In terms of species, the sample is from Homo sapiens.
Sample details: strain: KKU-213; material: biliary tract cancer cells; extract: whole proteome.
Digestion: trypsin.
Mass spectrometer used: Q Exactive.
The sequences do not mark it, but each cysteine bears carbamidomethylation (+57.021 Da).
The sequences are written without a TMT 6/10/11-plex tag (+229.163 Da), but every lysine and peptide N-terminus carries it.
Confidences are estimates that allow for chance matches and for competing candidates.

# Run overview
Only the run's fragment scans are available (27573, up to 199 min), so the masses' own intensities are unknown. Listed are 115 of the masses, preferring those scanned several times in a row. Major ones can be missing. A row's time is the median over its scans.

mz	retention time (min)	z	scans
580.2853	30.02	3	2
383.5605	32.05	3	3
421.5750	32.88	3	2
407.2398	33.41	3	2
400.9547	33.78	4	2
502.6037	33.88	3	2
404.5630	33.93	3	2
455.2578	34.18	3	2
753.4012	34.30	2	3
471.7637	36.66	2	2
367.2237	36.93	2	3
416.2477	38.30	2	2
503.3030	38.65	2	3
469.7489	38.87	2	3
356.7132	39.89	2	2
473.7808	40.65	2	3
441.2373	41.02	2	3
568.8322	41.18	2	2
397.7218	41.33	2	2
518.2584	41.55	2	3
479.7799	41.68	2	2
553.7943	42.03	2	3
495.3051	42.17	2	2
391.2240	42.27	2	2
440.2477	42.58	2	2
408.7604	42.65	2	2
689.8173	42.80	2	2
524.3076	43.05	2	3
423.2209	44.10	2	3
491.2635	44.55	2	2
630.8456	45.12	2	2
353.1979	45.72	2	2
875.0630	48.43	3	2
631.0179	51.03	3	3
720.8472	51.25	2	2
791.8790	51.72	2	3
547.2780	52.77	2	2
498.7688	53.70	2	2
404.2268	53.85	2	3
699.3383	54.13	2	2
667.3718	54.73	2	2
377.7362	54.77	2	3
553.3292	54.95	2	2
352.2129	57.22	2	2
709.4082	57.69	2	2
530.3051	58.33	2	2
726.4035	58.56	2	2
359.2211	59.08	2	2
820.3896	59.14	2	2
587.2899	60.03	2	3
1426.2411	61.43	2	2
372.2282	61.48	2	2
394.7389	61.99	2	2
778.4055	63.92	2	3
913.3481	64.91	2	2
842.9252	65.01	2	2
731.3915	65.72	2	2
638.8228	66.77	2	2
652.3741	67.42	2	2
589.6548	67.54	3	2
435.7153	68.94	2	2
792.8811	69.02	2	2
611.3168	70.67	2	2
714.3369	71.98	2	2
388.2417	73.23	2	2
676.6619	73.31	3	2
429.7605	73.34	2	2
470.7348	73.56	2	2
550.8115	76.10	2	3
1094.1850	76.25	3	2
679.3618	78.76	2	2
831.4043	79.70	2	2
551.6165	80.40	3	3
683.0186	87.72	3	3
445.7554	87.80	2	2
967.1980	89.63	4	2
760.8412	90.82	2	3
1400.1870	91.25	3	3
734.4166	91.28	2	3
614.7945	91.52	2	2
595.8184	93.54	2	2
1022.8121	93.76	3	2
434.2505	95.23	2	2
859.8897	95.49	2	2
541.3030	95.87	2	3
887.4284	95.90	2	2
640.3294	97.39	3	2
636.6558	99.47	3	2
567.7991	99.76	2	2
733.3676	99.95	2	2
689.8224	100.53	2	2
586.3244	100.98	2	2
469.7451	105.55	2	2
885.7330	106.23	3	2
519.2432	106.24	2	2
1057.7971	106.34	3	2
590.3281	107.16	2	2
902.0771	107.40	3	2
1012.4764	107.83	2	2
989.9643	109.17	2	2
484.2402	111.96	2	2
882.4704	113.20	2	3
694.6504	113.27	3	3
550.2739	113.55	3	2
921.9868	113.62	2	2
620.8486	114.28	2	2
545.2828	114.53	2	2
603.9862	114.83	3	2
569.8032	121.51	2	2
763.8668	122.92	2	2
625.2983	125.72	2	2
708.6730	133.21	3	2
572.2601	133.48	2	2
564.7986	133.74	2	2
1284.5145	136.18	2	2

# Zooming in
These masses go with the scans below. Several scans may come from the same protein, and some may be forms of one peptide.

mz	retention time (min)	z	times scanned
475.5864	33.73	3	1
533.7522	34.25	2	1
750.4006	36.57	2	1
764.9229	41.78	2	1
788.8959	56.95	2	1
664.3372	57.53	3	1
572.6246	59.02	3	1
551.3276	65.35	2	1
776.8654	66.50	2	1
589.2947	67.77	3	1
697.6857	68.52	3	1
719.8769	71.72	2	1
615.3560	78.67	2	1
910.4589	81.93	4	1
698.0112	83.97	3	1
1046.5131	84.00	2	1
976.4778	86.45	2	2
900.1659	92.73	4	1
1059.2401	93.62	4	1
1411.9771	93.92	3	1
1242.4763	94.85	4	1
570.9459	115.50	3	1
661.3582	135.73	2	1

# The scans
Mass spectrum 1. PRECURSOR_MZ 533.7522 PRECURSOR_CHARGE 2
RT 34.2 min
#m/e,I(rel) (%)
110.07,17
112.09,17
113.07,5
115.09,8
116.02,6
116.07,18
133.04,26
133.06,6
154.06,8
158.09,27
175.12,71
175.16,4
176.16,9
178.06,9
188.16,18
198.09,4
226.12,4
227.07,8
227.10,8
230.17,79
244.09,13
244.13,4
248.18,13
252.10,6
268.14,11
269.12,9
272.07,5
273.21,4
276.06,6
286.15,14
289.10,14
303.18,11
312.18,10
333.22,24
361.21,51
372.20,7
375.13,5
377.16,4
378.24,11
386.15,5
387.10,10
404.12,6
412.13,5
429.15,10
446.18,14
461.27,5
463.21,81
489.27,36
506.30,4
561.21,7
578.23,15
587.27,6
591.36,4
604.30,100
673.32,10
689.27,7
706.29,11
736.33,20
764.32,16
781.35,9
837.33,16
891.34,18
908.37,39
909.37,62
Proposed peptide: MAGN(deam)CGAR, very strong
From: Interleukin-1 receptor-associated kinase 3 (IRAK3, Q9Y616)
Assigned peaks: R-17 immonium = 112.09; C(cam) immonium = 133.04; y1-17 = 158.09; y1 = 175.12; tag ion = 230.17; internal AGN(deam) = 244.09; internal N(deam)C = 276.06; y3-17 = 286.15; internal CGA = 289.10; y3 = 303.18; a1 = 333.22; b1 = 361.21; internal AGN(deam)C = 404.12; y4-17 = 446.18; a3 = 461.27; y4 = 463.21; b3 = 489.27; y5-17 = 561.21; y5 = 578.23; b4-17 = 587.27; b4 = 604.30; y7-17 = 689.27; y7 = 706.29; a5 = 736.33; b5 = 764.32

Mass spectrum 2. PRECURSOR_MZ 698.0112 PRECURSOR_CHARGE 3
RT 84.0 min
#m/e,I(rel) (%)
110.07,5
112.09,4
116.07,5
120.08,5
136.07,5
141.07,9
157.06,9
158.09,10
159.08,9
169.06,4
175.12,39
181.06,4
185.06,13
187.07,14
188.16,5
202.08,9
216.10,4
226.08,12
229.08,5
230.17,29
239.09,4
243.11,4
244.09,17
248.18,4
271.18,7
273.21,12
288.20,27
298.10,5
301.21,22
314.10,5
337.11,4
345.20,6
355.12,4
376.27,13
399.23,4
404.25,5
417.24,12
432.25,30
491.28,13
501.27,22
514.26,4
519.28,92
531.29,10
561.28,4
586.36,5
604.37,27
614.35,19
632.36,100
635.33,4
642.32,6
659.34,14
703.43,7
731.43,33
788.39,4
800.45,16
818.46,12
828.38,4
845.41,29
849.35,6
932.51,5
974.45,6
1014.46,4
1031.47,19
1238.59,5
Proposed peptide: AMSLVSNEGEGEQNEIR, very strong
From: Inositol 1,4,5-trisphosphate-gated calcium channel ITPR3 (ITPR3, Q14573)
Assigned peaks: R-17 immonium = 112.09; y1-17 = 158.09; internal EG-28 = 159.08; internal EG-18 = 169.06; y1 = 175.12; internal EG = 187.07; internal SN = 202.08; internal NE-28 = 216.10; internal NE-18 = 226.08; tag ion = 230.17; internal QN = 243.11; internal NE = 244.09; y2-17 = 271.18; a1 = 273.21; y2 = 288.20; b1 = 301.21; y3-18 = 399.23; a2 = 404.25; y3 = 417.24; b2 = 432.25; a3 = 491.28; b3-18 = 501.27; y4-17 = 514.26; b3 = 519.28; y4 = 531.29; a4 = 604.37; b4-18 = 614.35; b4 = 632.36; y5-17 = 642.32; y5 = 659.34; a5 = 703.43; b5 = 731.43; y6 = 788.39; b6-18 = 800.45; b6 = 818.46; y7-17 = 828.38; y7 = 845.41; b7 = 932.51; y8 = 974.45; y9 = 1031.47

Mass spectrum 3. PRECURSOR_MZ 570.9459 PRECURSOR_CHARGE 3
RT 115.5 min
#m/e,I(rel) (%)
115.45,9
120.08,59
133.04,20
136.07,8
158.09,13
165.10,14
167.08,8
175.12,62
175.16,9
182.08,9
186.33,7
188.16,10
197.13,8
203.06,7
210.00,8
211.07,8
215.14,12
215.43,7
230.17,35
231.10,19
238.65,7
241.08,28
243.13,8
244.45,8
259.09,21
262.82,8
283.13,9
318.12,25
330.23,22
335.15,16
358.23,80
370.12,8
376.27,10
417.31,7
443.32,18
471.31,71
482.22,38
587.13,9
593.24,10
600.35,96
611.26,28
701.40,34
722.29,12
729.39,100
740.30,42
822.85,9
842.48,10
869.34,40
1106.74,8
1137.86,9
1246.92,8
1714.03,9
Proposed peptide: QLEELEEEFCR, very strong
From: Rho guanine nucleotide exchange factor 1 (ARHGEF1, Q92888)
Assigned peaks: F immonium = 120.08; C(cam) immonium = 133.04; y1-17 = 158.09; y1 = 175.12; internal LE-28 = 215.14; tag ion = 230.17; internal EE-28 = 231.10; internal EE-18 = 241.08; internal LE = 243.13; internal EE = 259.09; y2-17 = 318.12; a1 = 330.23; y2 = 335.15; b1 = 358.23; a2 = 443.32; b2 = 471.31; y3 = 482.22; y4-18 = 593.24; b3 = 600.35; y4 = 611.26; a4 = 701.40; y5-18 = 722.29; b4 = 729.39; y5 = 740.30; b5 = 842.48; y6 = 869.34

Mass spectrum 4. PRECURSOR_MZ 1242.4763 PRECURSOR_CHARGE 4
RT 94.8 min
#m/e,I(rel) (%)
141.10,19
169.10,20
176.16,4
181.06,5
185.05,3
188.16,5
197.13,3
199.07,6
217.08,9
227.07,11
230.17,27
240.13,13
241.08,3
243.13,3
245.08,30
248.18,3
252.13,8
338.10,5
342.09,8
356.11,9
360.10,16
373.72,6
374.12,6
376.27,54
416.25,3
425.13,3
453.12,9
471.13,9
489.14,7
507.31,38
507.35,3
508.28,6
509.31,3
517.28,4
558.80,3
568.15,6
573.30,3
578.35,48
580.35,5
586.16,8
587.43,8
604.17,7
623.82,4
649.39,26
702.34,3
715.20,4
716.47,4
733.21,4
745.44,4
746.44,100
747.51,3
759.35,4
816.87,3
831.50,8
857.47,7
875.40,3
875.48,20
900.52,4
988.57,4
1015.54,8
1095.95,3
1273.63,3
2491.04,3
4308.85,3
Proposed peptide: KEDS(ph)DEEEDDDS(ph)EEDEEDDEDEDEDEDEIEPAAMK, strong
From: Nucleolin (NCL, P19338)
Assigned peaks: internal PA-28 = 141.10; internal PA = 169.10; internal ED-28 = 217.08; internal ED-18 = 227.07; tag ion = 230.17; internal PAA = 240.13; internal EI = 243.13; internal ED = 245.08; internal EDD-18 = 342.09; internal DEE-18 = 356.11; internal EDD = 360.10; y5(2+) = 373.72; internal DEE = 374.12; y1 = 376.27; b3(2+) = 416.25; internal EEDD = 489.14; y2 = 507.31; b5-98(2+) = 508.28; y3 = 578.35; b1 = 587.43; y4 = 649.39; b2 = 716.47; y5 = 746.44; b9-98(2+) = 759.35; b10-98(2+) = 816.87; b3 = 831.50; y6-18 = 857.47; y6 = 875.48; b4-98 = 900.52; y7 = 988.57; b5-98 = 1015.54; y17-18(2+) = 1095.95; b7-98 = 1273.63

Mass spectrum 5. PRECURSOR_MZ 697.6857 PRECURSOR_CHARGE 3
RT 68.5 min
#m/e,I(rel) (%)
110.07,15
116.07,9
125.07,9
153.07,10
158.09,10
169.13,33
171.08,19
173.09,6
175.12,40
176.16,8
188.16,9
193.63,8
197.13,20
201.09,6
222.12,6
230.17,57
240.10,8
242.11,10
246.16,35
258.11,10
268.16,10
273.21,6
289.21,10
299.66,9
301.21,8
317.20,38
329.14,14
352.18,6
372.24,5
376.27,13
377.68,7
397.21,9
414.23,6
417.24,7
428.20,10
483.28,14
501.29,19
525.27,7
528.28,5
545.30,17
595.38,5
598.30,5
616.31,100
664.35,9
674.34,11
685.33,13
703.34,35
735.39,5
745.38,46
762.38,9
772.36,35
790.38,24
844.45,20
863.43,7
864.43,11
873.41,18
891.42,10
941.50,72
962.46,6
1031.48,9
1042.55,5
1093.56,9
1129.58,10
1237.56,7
Proposed peptide: SPSDSSTASTPVAEQIER, very strong
From: Drebrin (DBN1, Q16643)
Assigned peaks: y1-17 = 158.09; internal PV-28 = 169.13; internal TA = 173.09; y1 = 175.12; internal PV = 197.13; internal AE = 201.09; tag ion = 230.17; internal EQ-18 = 240.10; internal EQ = 258.11; internal PVA = 268.16; a1 = 289.21; b1 = 317.20; internal AEQ = 329.14; internal PVAE = 397.21; y3 = 417.24; b3-18 = 483.28; b3 = 501.29; internal PVAEQ = 525.27; y4-17 = 528.28; y4 = 545.30; b4-18 = 598.30; b4 = 616.31; y5 = 674.34; b5-18 = 685.33; b5 = 703.34; y6 = 745.38; a6 = 762.38; b6-18 = 772.36; b6 = 790.38; y7 = 844.45; a7 = 863.43; b7-18 = 873.41; b7 = 891.42; y8 = 941.50; b8 = 962.46; b9-18 = 1031.48; y9 = 1042.55; y10 = 1129.58

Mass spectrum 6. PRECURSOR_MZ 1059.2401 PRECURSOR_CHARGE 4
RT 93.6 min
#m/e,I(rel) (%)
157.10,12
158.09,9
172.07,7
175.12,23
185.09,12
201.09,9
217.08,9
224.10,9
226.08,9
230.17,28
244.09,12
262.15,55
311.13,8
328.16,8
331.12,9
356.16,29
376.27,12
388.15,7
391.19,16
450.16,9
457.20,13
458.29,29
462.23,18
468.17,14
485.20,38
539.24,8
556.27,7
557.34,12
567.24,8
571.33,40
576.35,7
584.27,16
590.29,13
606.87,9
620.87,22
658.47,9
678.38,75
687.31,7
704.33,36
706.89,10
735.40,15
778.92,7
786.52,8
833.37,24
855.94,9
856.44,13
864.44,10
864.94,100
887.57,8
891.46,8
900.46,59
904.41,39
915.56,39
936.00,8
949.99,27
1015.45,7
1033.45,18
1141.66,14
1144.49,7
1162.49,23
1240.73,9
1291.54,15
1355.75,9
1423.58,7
Proposed peptide: AKQEPEVN(deam)GGSGDAVPSGNEVSENMEEEAENQAESR, very strong
From: Nuclear autoantigenic sperm protein (NASP, P49321)
Assigned peaks: internal PS-28 = 157.10; y1-17 = 158.09; internal GN = 172.07; y1 = 175.12; internal PS = 185.09; internal EA = 201.09; internal SE = 217.08; internal NE-18 = 226.08; tag ion = 230.17; internal NE = 244.09; y2 = 262.15; internal SEN = 331.12; internal PSGN = 356.16; internal SGNE = 388.15; y3 = 391.19; b4(2+) = 458.29; y4 = 462.23; internal PSGNE = 485.20; b6(2+) = 571.33; internal PSGNEV = 584.27; y5 = 590.29; b7(2+) = 620.87; b2 = 658.47; b8(2+) = 678.38; y6-17 = 687.31; y6 = 704.33; b9(2+) = 706.89; b10(2+) = 735.40; b11(2+) = 778.92; b3 = 786.52; y7 = 833.37; b13-18(2+) = 855.94; b13-17(2+) = 856.44; b13(2+) = 864.94; a4 = 887.57; b14-18(2+) = 891.46; b14(2+) = 900.46; y8 = 904.41; b4 = 915.56; b15(2+) = 949.99; y9-18 = 1015.45; y9 = 1033.45; b6 = 1141.66; y10-18 = 1144.49; y10 = 1162.49; b7 = 1240.73; y11 = 1291.54; b8 = 1355.75

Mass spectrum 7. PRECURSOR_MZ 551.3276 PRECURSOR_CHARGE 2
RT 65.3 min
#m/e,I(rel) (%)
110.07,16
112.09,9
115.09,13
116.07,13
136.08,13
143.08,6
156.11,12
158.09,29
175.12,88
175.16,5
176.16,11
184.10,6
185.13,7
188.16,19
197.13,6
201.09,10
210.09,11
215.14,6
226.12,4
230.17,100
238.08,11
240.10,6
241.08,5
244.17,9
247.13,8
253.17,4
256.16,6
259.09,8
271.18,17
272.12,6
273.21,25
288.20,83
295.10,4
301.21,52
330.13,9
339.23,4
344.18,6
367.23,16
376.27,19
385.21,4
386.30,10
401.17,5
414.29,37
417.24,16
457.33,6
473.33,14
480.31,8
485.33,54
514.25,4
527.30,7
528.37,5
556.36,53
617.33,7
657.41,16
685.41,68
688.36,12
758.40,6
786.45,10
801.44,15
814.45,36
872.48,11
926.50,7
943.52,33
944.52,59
Proposed peptide: ALAAEEIR, very strong
From: ATPase WRNIP1 (WRNIP1, Q96S55)
Assigned peaks: R-17 immonium = 112.09; internal AA-28 = 115.09; internal AA = 143.08; y1-17 = 158.09; y1 = 175.12; internal LA = 185.13; internal AE = 201.09; tag ion = 230.17; internal EE-18 = 241.08; internal LAA = 256.16; internal EE = 259.09; y2-17 = 271.18; internal AAE = 272.12; a1 = 273.21; y2 = 288.20; b1 = 301.21; internal AEE = 330.13; internal LAAE = 385.21; a2 = 386.30; internal AAEE = 401.17; b2 = 414.29; y3 = 417.24; a3 = 457.33; b3 = 485.33; a4 = 528.37; b4 = 556.36; y5 = 617.33; a5 = 657.41; b5 = 685.41; y6 = 688.36; a6 = 786.45; y7 = 801.44; b6 = 814.45

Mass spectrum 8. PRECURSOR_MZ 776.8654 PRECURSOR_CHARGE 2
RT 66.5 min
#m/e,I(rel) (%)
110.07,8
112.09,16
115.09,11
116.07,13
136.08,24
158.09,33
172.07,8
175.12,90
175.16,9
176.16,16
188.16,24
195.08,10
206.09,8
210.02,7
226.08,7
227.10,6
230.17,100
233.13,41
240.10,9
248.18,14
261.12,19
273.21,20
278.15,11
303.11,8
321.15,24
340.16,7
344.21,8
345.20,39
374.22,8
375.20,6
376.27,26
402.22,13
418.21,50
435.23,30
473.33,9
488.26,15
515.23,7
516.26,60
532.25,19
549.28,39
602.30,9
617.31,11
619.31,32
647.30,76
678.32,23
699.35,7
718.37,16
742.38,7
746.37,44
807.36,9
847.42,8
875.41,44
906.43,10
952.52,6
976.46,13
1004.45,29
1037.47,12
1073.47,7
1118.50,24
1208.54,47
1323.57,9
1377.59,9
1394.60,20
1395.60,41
Proposed peptide: DGNMVEENPYR, very strong
From: tRNA (guanine(27)-N(2))-dimethyltransferase (TRMT1L, Q7Z2T5)
Assigned peaks: R-17 immonium = 112.09; Y immonium = 136.08; y1-17 = 158.09; internal GN = 172.07; y1 = 175.12; tag ion = 230.17; internal PY-28 = 233.13; internal PY = 261.12; internal GNM = 303.11; y2-17 = 321.15; b1 = 345.20; a2 = 374.22; b2 = 402.22; y3-17 = 418.21; y3 = 435.23; a3 = 488.26; b3 = 516.26; y4-17 = 532.25; y4 = 549.28; a4 = 619.31; b4 = 647.30; y5 = 678.32; a5 = 718.37; b5 = 746.37; y6 = 807.36; a6 = 847.42; b6 = 875.41; y7 = 906.43; a7 = 976.46; b7 = 1004.45; y8 = 1037.47; b8 = 1118.50; y10 = 1208.54
Further peaks fit a co-eluting peptide: DQEPIPQNIDR (2+, m/z 777.41): b3 = 602.30; b4 = 699.35; y6 = 742.38; y8 = 952.52

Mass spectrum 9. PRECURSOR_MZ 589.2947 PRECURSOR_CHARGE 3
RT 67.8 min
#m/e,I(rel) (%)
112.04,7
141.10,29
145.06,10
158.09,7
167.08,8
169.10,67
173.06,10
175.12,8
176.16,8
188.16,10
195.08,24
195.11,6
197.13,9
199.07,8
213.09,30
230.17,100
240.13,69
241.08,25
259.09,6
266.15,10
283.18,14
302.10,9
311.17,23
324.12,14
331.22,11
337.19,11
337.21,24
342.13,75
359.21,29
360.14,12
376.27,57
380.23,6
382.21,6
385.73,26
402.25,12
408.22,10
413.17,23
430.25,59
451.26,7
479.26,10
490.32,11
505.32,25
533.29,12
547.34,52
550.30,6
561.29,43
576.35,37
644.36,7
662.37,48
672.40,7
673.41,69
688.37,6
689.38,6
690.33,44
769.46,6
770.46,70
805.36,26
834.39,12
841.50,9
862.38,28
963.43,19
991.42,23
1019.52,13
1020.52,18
Proposed peptide: EAMEDGEIDGNK, very strong
From: Nucleolin (NCL, P19338)
Assigned peaks: tag ion = 230.17; internal EDG = 302.10; a1 = 331.22; b1 = 359.21; y1 = 376.27; a2 = 402.25; b2 = 430.25; y2 = 490.32; a3 = 533.29; y3 = 547.34; b3 = 561.29; y4-18 = 644.36; y4 = 662.37; b4 = 690.33; b5 = 805.36; a6 = 834.39; b6 = 862.38; a7 = 963.43; b7 = 991.42

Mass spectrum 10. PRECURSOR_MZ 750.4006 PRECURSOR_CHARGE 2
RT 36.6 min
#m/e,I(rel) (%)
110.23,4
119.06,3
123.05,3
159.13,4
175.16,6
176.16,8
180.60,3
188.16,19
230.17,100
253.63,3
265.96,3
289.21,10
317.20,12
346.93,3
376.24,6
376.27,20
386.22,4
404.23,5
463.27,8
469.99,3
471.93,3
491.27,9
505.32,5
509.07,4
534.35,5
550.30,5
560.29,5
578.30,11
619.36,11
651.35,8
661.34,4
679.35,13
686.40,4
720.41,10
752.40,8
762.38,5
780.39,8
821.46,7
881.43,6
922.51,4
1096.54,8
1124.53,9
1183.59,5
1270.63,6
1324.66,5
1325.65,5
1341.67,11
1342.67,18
Proposed peptide: SSSSTTTNEK, very strong
From: AT-rich interactive domain-containing protein 1A (ARID1A, O14497)
Assigned peaks: tag ion = 230.17; a1 = 289.21; b1 = 317.20; a2 = 376.24; y1 = 376.27; b2-18 = 386.22; b2 = 404.23; a3 = 463.27; b3 = 491.27; y2 = 505.32; a4 = 550.30; b4-18 = 560.29; b4 = 578.30; y3 = 619.36; a5 = 651.35; b5-18 = 661.34; b5 = 679.35; y4 = 720.41; a6 = 752.40; b6-18 = 762.38; b6 = 780.39; y5 = 821.46; b7 = 881.43; y6 = 922.51; b9 = 1124.53; y9 = 1183.59

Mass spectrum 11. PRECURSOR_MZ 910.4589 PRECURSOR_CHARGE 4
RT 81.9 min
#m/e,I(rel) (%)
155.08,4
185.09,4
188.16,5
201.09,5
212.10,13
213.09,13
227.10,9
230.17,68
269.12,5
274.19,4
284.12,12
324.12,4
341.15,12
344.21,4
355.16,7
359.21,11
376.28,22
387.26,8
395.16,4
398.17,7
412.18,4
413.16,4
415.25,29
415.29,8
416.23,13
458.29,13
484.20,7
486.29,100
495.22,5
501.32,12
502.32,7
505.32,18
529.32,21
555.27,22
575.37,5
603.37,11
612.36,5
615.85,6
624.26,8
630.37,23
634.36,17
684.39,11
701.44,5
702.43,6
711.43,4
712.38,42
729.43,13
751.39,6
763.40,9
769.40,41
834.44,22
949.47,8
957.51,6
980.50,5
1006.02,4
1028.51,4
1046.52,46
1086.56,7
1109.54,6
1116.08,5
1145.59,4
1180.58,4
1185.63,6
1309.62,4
Proposed peptide: GGAAPEGPNEAEVTSGKPEQEVPDAEEEK, very strong
From: Nuclear autoantigenic sperm protein (NASP, P49321)
Assigned peaks: internal GP = 155.08; internal PD-28 = 185.09; internal EA = 201.09; internal PN = 212.10; internal PD = 213.09; internal PE = 227.10; tag ion = 230.17; internal GPN = 269.12; internal PEG = 284.12; internal PNE = 341.15; b2 = 344.21; internal PEQ = 355.16; y1 = 376.28; a3 = 387.26; internal EGPN = 398.17; internal PNEA = 412.18; internal PDAE = 413.16; b3 = 415.25; internal GK = 415.29; a4 = 458.29; internal PEQE = 484.20; b4 = 486.29; internal PEGPN = 495.22; internal SGK = 502.32; y2 = 505.32; internal TSGK = 603.37; internal PEGPNE = 624.26; y3 = 634.36; a6 = 684.39; b6 = 712.38; b7-18 = 751.39; y4 = 763.40; b7 = 769.40; y5 = 834.44; y6 = 949.47; b9 = 980.50; b17(2+) = 1006.02; y7-18 = 1028.51; y7 = 1046.52; b10 = 1109.54; y16(2+) = 1116.08; y8 = 1145.59; b11 = 1180.58; b12 = 1309.62

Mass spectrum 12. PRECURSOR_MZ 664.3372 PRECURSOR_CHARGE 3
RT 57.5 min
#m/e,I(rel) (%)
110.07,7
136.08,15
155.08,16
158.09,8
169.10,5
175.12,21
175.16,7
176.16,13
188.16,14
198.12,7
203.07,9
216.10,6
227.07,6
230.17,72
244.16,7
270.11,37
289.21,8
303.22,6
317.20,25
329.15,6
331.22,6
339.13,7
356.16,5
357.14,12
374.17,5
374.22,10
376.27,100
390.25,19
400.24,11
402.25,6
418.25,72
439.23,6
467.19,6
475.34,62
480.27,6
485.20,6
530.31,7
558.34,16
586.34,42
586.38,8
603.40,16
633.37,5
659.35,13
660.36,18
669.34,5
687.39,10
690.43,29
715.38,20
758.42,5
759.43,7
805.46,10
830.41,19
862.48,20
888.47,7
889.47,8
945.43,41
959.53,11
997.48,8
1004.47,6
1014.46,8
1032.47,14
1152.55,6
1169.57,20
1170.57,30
Proposed peptide: STPAEDDSPGDSQVK, very strong
From: Isoform 4 of LIM domain and actin-binding protein 1 (LIMA1, Q9UHB6-4)
Assigned peaks: internal PG = 155.08; internal PA = 169.10; internal DS = 203.07; internal SQ = 216.10; tag ion = 230.17; internal PGD = 270.11; a1 = 289.21; b1 = 317.20; internal DSPG = 357.14; y1 = 376.27; a2 = 390.25; b2-18 = 400.24; b2 = 418.25; y2 = 475.34; y7(2+) = 480.27; internal PGDSQ = 485.20; a4 = 558.34; b4 = 586.34; y3-17 = 586.38; y3 = 603.40; a5 = 687.39; y4 = 690.43; b5 = 715.38; y5 = 805.46; b6 = 830.41; y6 = 862.48; b7 = 945.43; y7 = 959.53; a8 = 1004.47; b8-18 = 1014.46; b8 = 1032.47
Further peaks fit a co-eluting peptide: TAQEVETYR (2+, m/z 663.35): y1 = 175.12; b2 = 402.25; y3 = 439.23; b3 = 530.31; b4 = 659.35; b5 = 758.42

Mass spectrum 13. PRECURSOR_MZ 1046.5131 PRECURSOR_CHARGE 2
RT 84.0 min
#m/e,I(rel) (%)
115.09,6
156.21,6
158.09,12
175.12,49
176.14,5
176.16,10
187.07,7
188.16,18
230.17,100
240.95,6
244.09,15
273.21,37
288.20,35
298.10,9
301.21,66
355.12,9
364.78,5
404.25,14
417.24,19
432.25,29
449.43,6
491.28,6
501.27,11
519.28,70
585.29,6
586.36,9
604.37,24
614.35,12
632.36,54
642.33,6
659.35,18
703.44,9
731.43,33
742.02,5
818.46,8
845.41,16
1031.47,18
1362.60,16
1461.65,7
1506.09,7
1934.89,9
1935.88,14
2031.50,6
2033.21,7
Same neutral mass as scan 2, in a different charge state and at about the same time. Shared peaks include scan 2's b5, b6, y1, y2, y3, y5, y7 and y9.
Proposed peptide: AMSLVSNEGEGEQNEIR, very strong
From: Inositol 1,4,5-trisphosphate-gated calcium channel ITPR3 (ITPR3, Q14573)
Assigned peaks: y1-17 = 158.09; y1 = 175.12; internal EG = 187.07; tag ion = 230.17; internal NE = 244.09; a1 = 273.21; y2 = 288.20; b1 = 301.21; a2 = 404.25; y3 = 417.24; b2 = 432.25; a3 = 491.28; b3-18 = 501.27; b3 = 519.28; a4 = 604.37; b4-18 = 614.35; b4 = 632.36; y5 = 659.35; a5 = 703.44; b5 = 731.43; b6 = 818.46; y7 = 845.41; y9 = 1031.47

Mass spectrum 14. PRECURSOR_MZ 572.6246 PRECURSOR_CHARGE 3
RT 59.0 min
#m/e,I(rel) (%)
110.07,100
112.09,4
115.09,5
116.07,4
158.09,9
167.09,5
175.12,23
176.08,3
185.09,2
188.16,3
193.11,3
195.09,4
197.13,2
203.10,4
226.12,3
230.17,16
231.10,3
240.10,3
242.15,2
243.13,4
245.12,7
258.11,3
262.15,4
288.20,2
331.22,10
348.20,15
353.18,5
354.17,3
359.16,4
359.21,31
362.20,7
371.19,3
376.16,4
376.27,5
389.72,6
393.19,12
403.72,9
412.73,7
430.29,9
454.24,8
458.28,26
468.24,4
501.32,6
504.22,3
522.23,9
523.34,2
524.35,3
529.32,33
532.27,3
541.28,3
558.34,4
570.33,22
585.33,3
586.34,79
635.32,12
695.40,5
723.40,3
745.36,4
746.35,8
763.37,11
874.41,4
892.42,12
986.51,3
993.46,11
Proposed peptide: unknown

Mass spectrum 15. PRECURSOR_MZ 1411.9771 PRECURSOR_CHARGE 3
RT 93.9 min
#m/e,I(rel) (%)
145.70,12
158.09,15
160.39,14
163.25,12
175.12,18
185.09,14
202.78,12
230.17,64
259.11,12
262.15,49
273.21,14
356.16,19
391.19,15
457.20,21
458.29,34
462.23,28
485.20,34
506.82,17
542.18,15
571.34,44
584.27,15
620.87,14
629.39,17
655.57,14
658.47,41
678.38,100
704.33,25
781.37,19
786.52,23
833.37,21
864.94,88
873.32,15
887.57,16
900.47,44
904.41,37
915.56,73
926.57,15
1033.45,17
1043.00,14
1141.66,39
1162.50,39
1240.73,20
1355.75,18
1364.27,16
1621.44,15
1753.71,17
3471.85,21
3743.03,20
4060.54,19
Same neutral mass as scan 6, in a different charge state and at about the same time. Recurring here: that scan's y2, y3, y4, y6, y7, y8, y9 and y10.
Proposed peptide: AKQEPEVN(deam)GGSGDAVPSGNEVSENMEEEAENQAESR, very strong
From: Nuclear autoantigenic sperm protein (NASP, P49321)
Assigned peaks: y1-17 = 158.09; y1 = 175.12; internal PS = 185.09; tag ion = 230.17; internal SGN = 259.11; y2 = 262.15; a1 = 273.21; internal PSGN = 356.16; y3 = 391.19; b4(2+) = 458.29; y4 = 462.23; internal PSGNE = 485.20; b5(2+) = 506.82; b6(2+) = 571.34; internal PSGNEV = 584.27; b7(2+) = 620.87; b2 = 658.47; b8(2+) = 678.38; y6 = 704.33; b3 = 786.52; y7 = 833.37; b13(2+) = 864.94; a4 = 887.57; b14(2+) = 900.47; y8 = 904.41; b4 = 915.56; y9 = 1033.45; b6 = 1141.66; y10 = 1162.50; b7 = 1240.73; b8 = 1355.75

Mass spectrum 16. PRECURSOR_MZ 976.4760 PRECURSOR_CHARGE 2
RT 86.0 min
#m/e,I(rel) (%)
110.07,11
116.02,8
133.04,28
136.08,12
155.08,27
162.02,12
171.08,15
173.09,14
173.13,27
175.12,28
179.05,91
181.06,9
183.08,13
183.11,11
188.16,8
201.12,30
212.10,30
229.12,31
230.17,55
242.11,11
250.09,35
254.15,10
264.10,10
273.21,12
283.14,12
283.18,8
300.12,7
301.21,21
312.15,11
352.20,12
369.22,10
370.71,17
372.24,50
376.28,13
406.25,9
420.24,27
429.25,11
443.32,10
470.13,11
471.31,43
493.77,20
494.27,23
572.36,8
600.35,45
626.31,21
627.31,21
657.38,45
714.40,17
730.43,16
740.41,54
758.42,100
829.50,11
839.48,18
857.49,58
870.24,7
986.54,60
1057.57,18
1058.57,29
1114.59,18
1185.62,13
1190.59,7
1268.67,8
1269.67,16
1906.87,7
Proposed peptide: AAVEGTVEAGATVESTAC, very strong
From: Nuclear autoantigenic sperm protein (NASP, P49321)
Assigned peaks: C(cam) immonium = 133.04; internal AT-18 = 155.08; internal AT = 173.09; internal TV-28 = 173.13; y1 = 179.05; internal TV-18 = 183.11; internal TV = 201.12; internal VE = 229.12; tag ion = 230.17; y2 = 250.09; a1 = 273.21; b1 = 301.21; b2 = 372.24; a3 = 443.32; b3 = 471.31; a4 = 572.36; b4 = 600.35; b5 = 657.38; a6 = 730.43; b6-18 = 740.41; b6 = 758.42; a7 = 829.50; b7-18 = 839.48; b7 = 857.49; b8 = 986.54; b9 = 1057.57; b10 = 1114.59; b11 = 1185.62; b12-18 = 1268.67

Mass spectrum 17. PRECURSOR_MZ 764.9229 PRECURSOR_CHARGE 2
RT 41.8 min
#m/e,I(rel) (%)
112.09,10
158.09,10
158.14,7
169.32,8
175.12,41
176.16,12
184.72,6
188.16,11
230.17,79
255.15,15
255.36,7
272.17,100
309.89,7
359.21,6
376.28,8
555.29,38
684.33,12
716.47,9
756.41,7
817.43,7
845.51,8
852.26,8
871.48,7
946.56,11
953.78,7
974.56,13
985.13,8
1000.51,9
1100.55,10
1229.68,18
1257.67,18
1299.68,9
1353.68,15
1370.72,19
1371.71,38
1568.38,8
Proposed peptide: EKEEGPEPR, very strong
From: Synaptotagmin-like protein 1 (SYTL1, Q8IYJ3)
Assigned peaks: R-17 immonium = 112.09; y1-17 = 158.09; y1 = 175.12; tag ion = 230.17; y2-17 = 255.15; y2 = 272.17; b1 = 359.21; y5 = 555.29; y6 = 684.33; b2 = 716.47; prec-17(2+) = 756.41; b3 = 845.51; a4 = 946.56; b4 = 974.56; a7 = 1229.68; b7 = 1257.67

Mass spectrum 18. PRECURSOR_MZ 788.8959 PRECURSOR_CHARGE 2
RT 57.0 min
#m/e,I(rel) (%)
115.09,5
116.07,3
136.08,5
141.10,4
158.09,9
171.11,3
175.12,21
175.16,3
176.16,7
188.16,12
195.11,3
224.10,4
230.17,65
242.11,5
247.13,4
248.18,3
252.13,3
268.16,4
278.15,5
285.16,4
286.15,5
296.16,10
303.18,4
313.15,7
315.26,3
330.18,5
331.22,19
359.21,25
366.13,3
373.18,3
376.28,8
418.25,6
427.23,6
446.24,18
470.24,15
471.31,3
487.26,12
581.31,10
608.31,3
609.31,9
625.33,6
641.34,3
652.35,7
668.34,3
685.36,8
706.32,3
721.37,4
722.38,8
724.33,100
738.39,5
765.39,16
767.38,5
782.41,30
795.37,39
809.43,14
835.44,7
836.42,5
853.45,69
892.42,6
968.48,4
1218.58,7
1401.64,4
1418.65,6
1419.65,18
Proposed peptide: ESYDAPPTPSGAR, very strong
From: ATPase WRNIP1 (WRNIP1, Q96S55)
Assigned peaks: Y immonium = 136.08; y1-17 = 158.09; y1 = 175.12; internal PP = 195.11; internal PSG-18 = 224.10; tag ion = 230.17; internal PSG = 242.11; internal PPT-18 = 278.15; y3-17 = 286.15; internal PPT = 296.16; y3 = 303.18; internal PSGA = 313.15; a1 = 331.22; b1 = 359.21; internal SYD = 366.13; y4-17 = 373.18; a2 = 418.25; y9(2+) = 427.23; b2 = 446.24; y5-17 = 470.24; y5 = 487.26; a3 = 581.31; b3 = 609.31; y7-17 = 668.34; y7 = 685.36; b4-18 = 706.32; b4 = 724.33; y8-17 = 765.39; a5 = 767.38; y8 = 782.41; b5 = 795.37; y9-18 = 835.44; y9-17 = 836.42; y9 = 853.45; b6 = 892.42; y10 = 968.48; y12 = 1218.58

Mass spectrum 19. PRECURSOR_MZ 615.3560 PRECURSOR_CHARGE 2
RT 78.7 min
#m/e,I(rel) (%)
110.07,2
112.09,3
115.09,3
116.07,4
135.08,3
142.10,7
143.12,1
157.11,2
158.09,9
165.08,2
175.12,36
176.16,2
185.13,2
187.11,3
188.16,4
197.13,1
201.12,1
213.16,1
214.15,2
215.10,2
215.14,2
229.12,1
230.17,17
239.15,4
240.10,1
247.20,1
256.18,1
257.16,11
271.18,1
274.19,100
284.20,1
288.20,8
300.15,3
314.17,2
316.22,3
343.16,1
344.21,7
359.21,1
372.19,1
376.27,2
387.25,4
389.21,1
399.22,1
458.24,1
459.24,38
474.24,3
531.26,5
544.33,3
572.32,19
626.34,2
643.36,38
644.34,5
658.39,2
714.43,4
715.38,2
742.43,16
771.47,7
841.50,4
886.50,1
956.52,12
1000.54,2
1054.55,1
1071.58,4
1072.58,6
Proposed peptide: NDLAVVDVR, very strong
From: Nucleolin (NCL, P19338)
Assigned peaks: R-17 immonium = 112.09; y1-18 = 157.11; y1-17 = 158.09; y1 = 175.12; internal LA = 185.13; internal VD-28 = 187.11; internal DL-28 = 201.12; internal VD = 215.10; internal DL = 229.12; tag ion = 230.17; y2-18 = 256.18; y2-17 = 257.16; y2 = 274.19; internal LAV = 284.20; internal DLA = 300.15; internal VVD = 314.17; a1 = 316.22; b1 = 344.21; y3-17 = 372.19; y3 = 389.21; internal DLAV = 399.22; b2 = 459.24; a3 = 544.33; b3 = 572.32; b4-17 = 626.34; b4 = 643.36; y6 = 658.39; a5 = 714.43; b5 = 742.43; y7 = 771.47; b6 = 841.50; y8 = 886.50; b7 = 956.52

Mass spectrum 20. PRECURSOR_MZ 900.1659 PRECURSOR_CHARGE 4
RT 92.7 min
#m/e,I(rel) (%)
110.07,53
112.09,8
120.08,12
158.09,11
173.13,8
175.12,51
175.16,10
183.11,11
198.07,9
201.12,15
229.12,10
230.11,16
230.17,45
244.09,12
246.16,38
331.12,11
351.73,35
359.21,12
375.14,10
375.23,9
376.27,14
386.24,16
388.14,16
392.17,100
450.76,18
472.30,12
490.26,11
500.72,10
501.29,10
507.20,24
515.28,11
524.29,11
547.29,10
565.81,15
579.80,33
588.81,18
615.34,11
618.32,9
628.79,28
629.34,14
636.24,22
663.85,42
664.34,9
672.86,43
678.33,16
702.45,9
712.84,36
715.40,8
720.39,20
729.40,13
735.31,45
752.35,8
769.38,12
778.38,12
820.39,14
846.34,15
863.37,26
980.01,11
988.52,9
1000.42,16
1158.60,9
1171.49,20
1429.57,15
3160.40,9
Proposed peptide: KDS(ph)EEEVSLLGSQDIEEGNHQVEDGCR, very strong
From: V-type proton ATPase 116 kDa subunit a 2 (ATP6V0A2, Q9Y487)
Assigned peaks: H immonium = 110.07; R-17 immonium = 112.09; y1-17 = 158.09; internal SL-28 = 173.13; y1 = 175.12; internal SL-18 = 183.11; internal SL = 201.12; internal EV = 229.12; tag ion = 230.17; internal QD = 244.09; internal SQD = 331.12; b2(2+) = 351.73; y3-17 = 375.14; b3-98(2+) = 386.24; internal GSQD = 388.14; y3 = 392.17; b4-98(2+) = 450.76; y8(2+) = 500.72; y4 = 507.20; b5-98(2+) = 515.28; b6-98(2+) = 579.80; b6(2+) = 628.79; b7-98(2+) = 629.34; y5 = 636.24; b8-98(2+) = 672.86; b7(2+) = 678.33; b2 = 702.45; b8-18(2+) = 712.84; b9-98(2+) = 729.40; y6 = 735.31; b9-18(2+) = 769.38; b9(2+) = 778.38; y7-17 = 846.34; y7 = 863.37; y8 = 1000.42; b6-98 = 1158.60; y10 = 1171.49; y12 = 1429.57

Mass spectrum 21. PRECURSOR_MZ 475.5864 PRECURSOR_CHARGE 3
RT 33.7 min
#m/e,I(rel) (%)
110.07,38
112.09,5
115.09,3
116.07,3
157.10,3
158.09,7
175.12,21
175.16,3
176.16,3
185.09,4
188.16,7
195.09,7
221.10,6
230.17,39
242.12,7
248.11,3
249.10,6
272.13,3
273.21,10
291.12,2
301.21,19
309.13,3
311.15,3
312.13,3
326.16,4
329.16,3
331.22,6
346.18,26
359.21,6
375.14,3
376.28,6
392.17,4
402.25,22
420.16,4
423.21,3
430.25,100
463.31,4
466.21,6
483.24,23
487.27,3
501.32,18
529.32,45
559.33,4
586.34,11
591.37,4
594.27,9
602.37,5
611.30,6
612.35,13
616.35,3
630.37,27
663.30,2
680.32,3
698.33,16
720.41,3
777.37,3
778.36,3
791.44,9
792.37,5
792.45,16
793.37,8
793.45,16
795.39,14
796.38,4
Proposed peptide: AEVTPSQHGNR, very strong
From: Kelch-like ECH-associated protein 1 (KEAP1, Q14145)
Assigned peaks: H immonium = 110.07; R-17 immonium = 112.09; internal PS-28 = 157.10; y1-17 = 158.09; y1 = 175.12; internal PS = 185.09; internal HG = 195.09; tag ion = 230.17; y4(2+) = 242.12; y2-17 = 272.13; a1 = 273.21; b1 = 301.21; internal HGN = 309.13; y3-17 = 329.16; y3 = 346.18; a2 = 402.25; b2 = 430.25; y4-17 = 466.21; y4 = 483.24; a3 = 501.32; b3 = 529.32; y5-17 = 594.27; a4 = 602.37; y5 = 611.30; b4-18 = 612.35; b4 = 630.37; y6-18 = 680.32; y6 = 698.33; y7-18 = 777.37; y7-17 = 778.36; y7 = 795.39

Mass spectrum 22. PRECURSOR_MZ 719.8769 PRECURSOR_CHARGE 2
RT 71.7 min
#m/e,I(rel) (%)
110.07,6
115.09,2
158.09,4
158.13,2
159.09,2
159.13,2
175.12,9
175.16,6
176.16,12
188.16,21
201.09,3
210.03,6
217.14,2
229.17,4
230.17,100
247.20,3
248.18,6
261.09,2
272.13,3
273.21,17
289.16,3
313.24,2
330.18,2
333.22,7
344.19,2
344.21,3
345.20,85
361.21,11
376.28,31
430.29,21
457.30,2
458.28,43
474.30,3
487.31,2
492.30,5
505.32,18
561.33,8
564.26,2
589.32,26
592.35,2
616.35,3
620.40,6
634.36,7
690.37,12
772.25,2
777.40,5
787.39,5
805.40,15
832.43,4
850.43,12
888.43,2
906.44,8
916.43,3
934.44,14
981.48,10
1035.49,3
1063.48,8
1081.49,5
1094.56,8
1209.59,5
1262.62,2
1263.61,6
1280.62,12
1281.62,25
Proposed peptide: DLMESEEK, very strong
From: Inositol 1,4,5-trisphosphate-gated calcium channel ITPR3 (ITPR3, Q14573)
Assigned peaks: tag ion = 230.17; internal ME = 261.09; b1 = 345.20; y1 = 376.28; a2 = 430.29; b2 = 458.28; y2-18 = 487.31; y2 = 505.32; a3 = 561.33; b3 = 589.32; y3-18 = 616.35; y3 = 634.36; a5 = 777.40; b5-18 = 787.39; b5 = 805.40; y5-18 = 832.43; y5 = 850.43; a6 = 906.44; b6-18 = 916.43; b6 = 934.44; y6 = 981.48; a7 = 1035.49; b7 = 1063.48; y7 = 1094.56

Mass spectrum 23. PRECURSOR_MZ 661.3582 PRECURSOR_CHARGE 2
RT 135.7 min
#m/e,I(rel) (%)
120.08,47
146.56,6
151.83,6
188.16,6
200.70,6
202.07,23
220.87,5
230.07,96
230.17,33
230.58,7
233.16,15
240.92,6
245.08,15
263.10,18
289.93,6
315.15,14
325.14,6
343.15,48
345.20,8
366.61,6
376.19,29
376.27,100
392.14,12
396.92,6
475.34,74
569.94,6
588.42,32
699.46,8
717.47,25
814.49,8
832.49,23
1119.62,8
Proposed peptide: unassigned

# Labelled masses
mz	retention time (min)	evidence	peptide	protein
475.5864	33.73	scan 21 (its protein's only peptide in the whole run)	AEVTPSQHGNR	KEAP1 (rests on one peptide)
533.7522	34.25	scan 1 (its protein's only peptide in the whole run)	MAGN(deam)CGAR	IRAK3 (rests on one peptide)
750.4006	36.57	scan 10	SSSSTTTNEK	ARID1A
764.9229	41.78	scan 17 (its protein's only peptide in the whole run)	EKEEGPEPR	SYTL1 (rests on one peptide)
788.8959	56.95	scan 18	ESYDAPPTPSGAR	WRNIP1
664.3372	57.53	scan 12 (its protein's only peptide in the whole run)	STPAEDDSPGDSQVK	LIMA1 (rests on one peptide)
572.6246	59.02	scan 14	unassigned	-
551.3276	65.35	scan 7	ALAAEEIR	WRNIP1
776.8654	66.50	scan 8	DGNMVEENPYR	TRMT1L
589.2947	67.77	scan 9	EAMEDGEIDGNK	NCL
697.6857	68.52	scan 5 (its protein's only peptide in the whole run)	SPSDSSTASTPVAEQIER	DBN1 (rests on one peptide)
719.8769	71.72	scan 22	DLMESEEK	ITPR3
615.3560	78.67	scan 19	NDLAVVDVR	NCL
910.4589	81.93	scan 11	GGAAPEGPNEAEVTSGKPEQEVPDAEEEK	NASP
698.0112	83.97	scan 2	AMSLVSNEGEGEQNEIR	ITPR3
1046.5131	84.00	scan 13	AMSLVSNEGEGEQNEIR	ITPR3
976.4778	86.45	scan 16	AAVEGTVEAGATVESTAC	NASP
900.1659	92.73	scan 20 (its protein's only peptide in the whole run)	KDS(ph)EEEVSLLGSQDIEEGNHQVEDGCR	ATP6V0A2 (rests on one peptide)
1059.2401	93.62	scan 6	AKQEPEVN(deam)GGSGDAVPSGNEVSENMEEEAENQAESR	NASP
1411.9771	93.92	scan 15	AKQEPEVN(deam)GGSGDAVPSGNEVSENMEEEAENQAESR	NASP
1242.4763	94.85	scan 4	KEDS(ph)DEEEDDDS(ph)EEDEEDDEDEDEDEDEIEPAAMK	NCL
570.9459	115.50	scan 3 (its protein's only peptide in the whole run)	QLEELEEEFCR	ARHGEF1 (rests on one peptide)
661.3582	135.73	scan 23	unassigned	-

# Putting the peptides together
- Scans 2, 13 and 22: 2 peptides of Inositol 1,4,5-trisphosphate-gated calcium channel ITPR3 (ITPR3, Q14573). These scans cover residues 1653-1660 and 2607-2623 of its 2671 residues.
- Scans 4, 9 and 19: 3 peptides of Nucleolin (NCL, P19338). These scans cover residues 142-176, 334-342 and 628-639 of its 710 residues.
- Scans 6, 11, 15 and 16: 3 peptides of Nuclear autoantigenic sperm protein (NASP, P49321). These scans cover residues 215-243 and 735-788 of its 788 residues.
- Scans 7 and 18: 2 peptides of ATPase WRNIP1 (WRNIP1, Q96S55). These scans cover residues 109-121 and 212-219 of its 665 residues.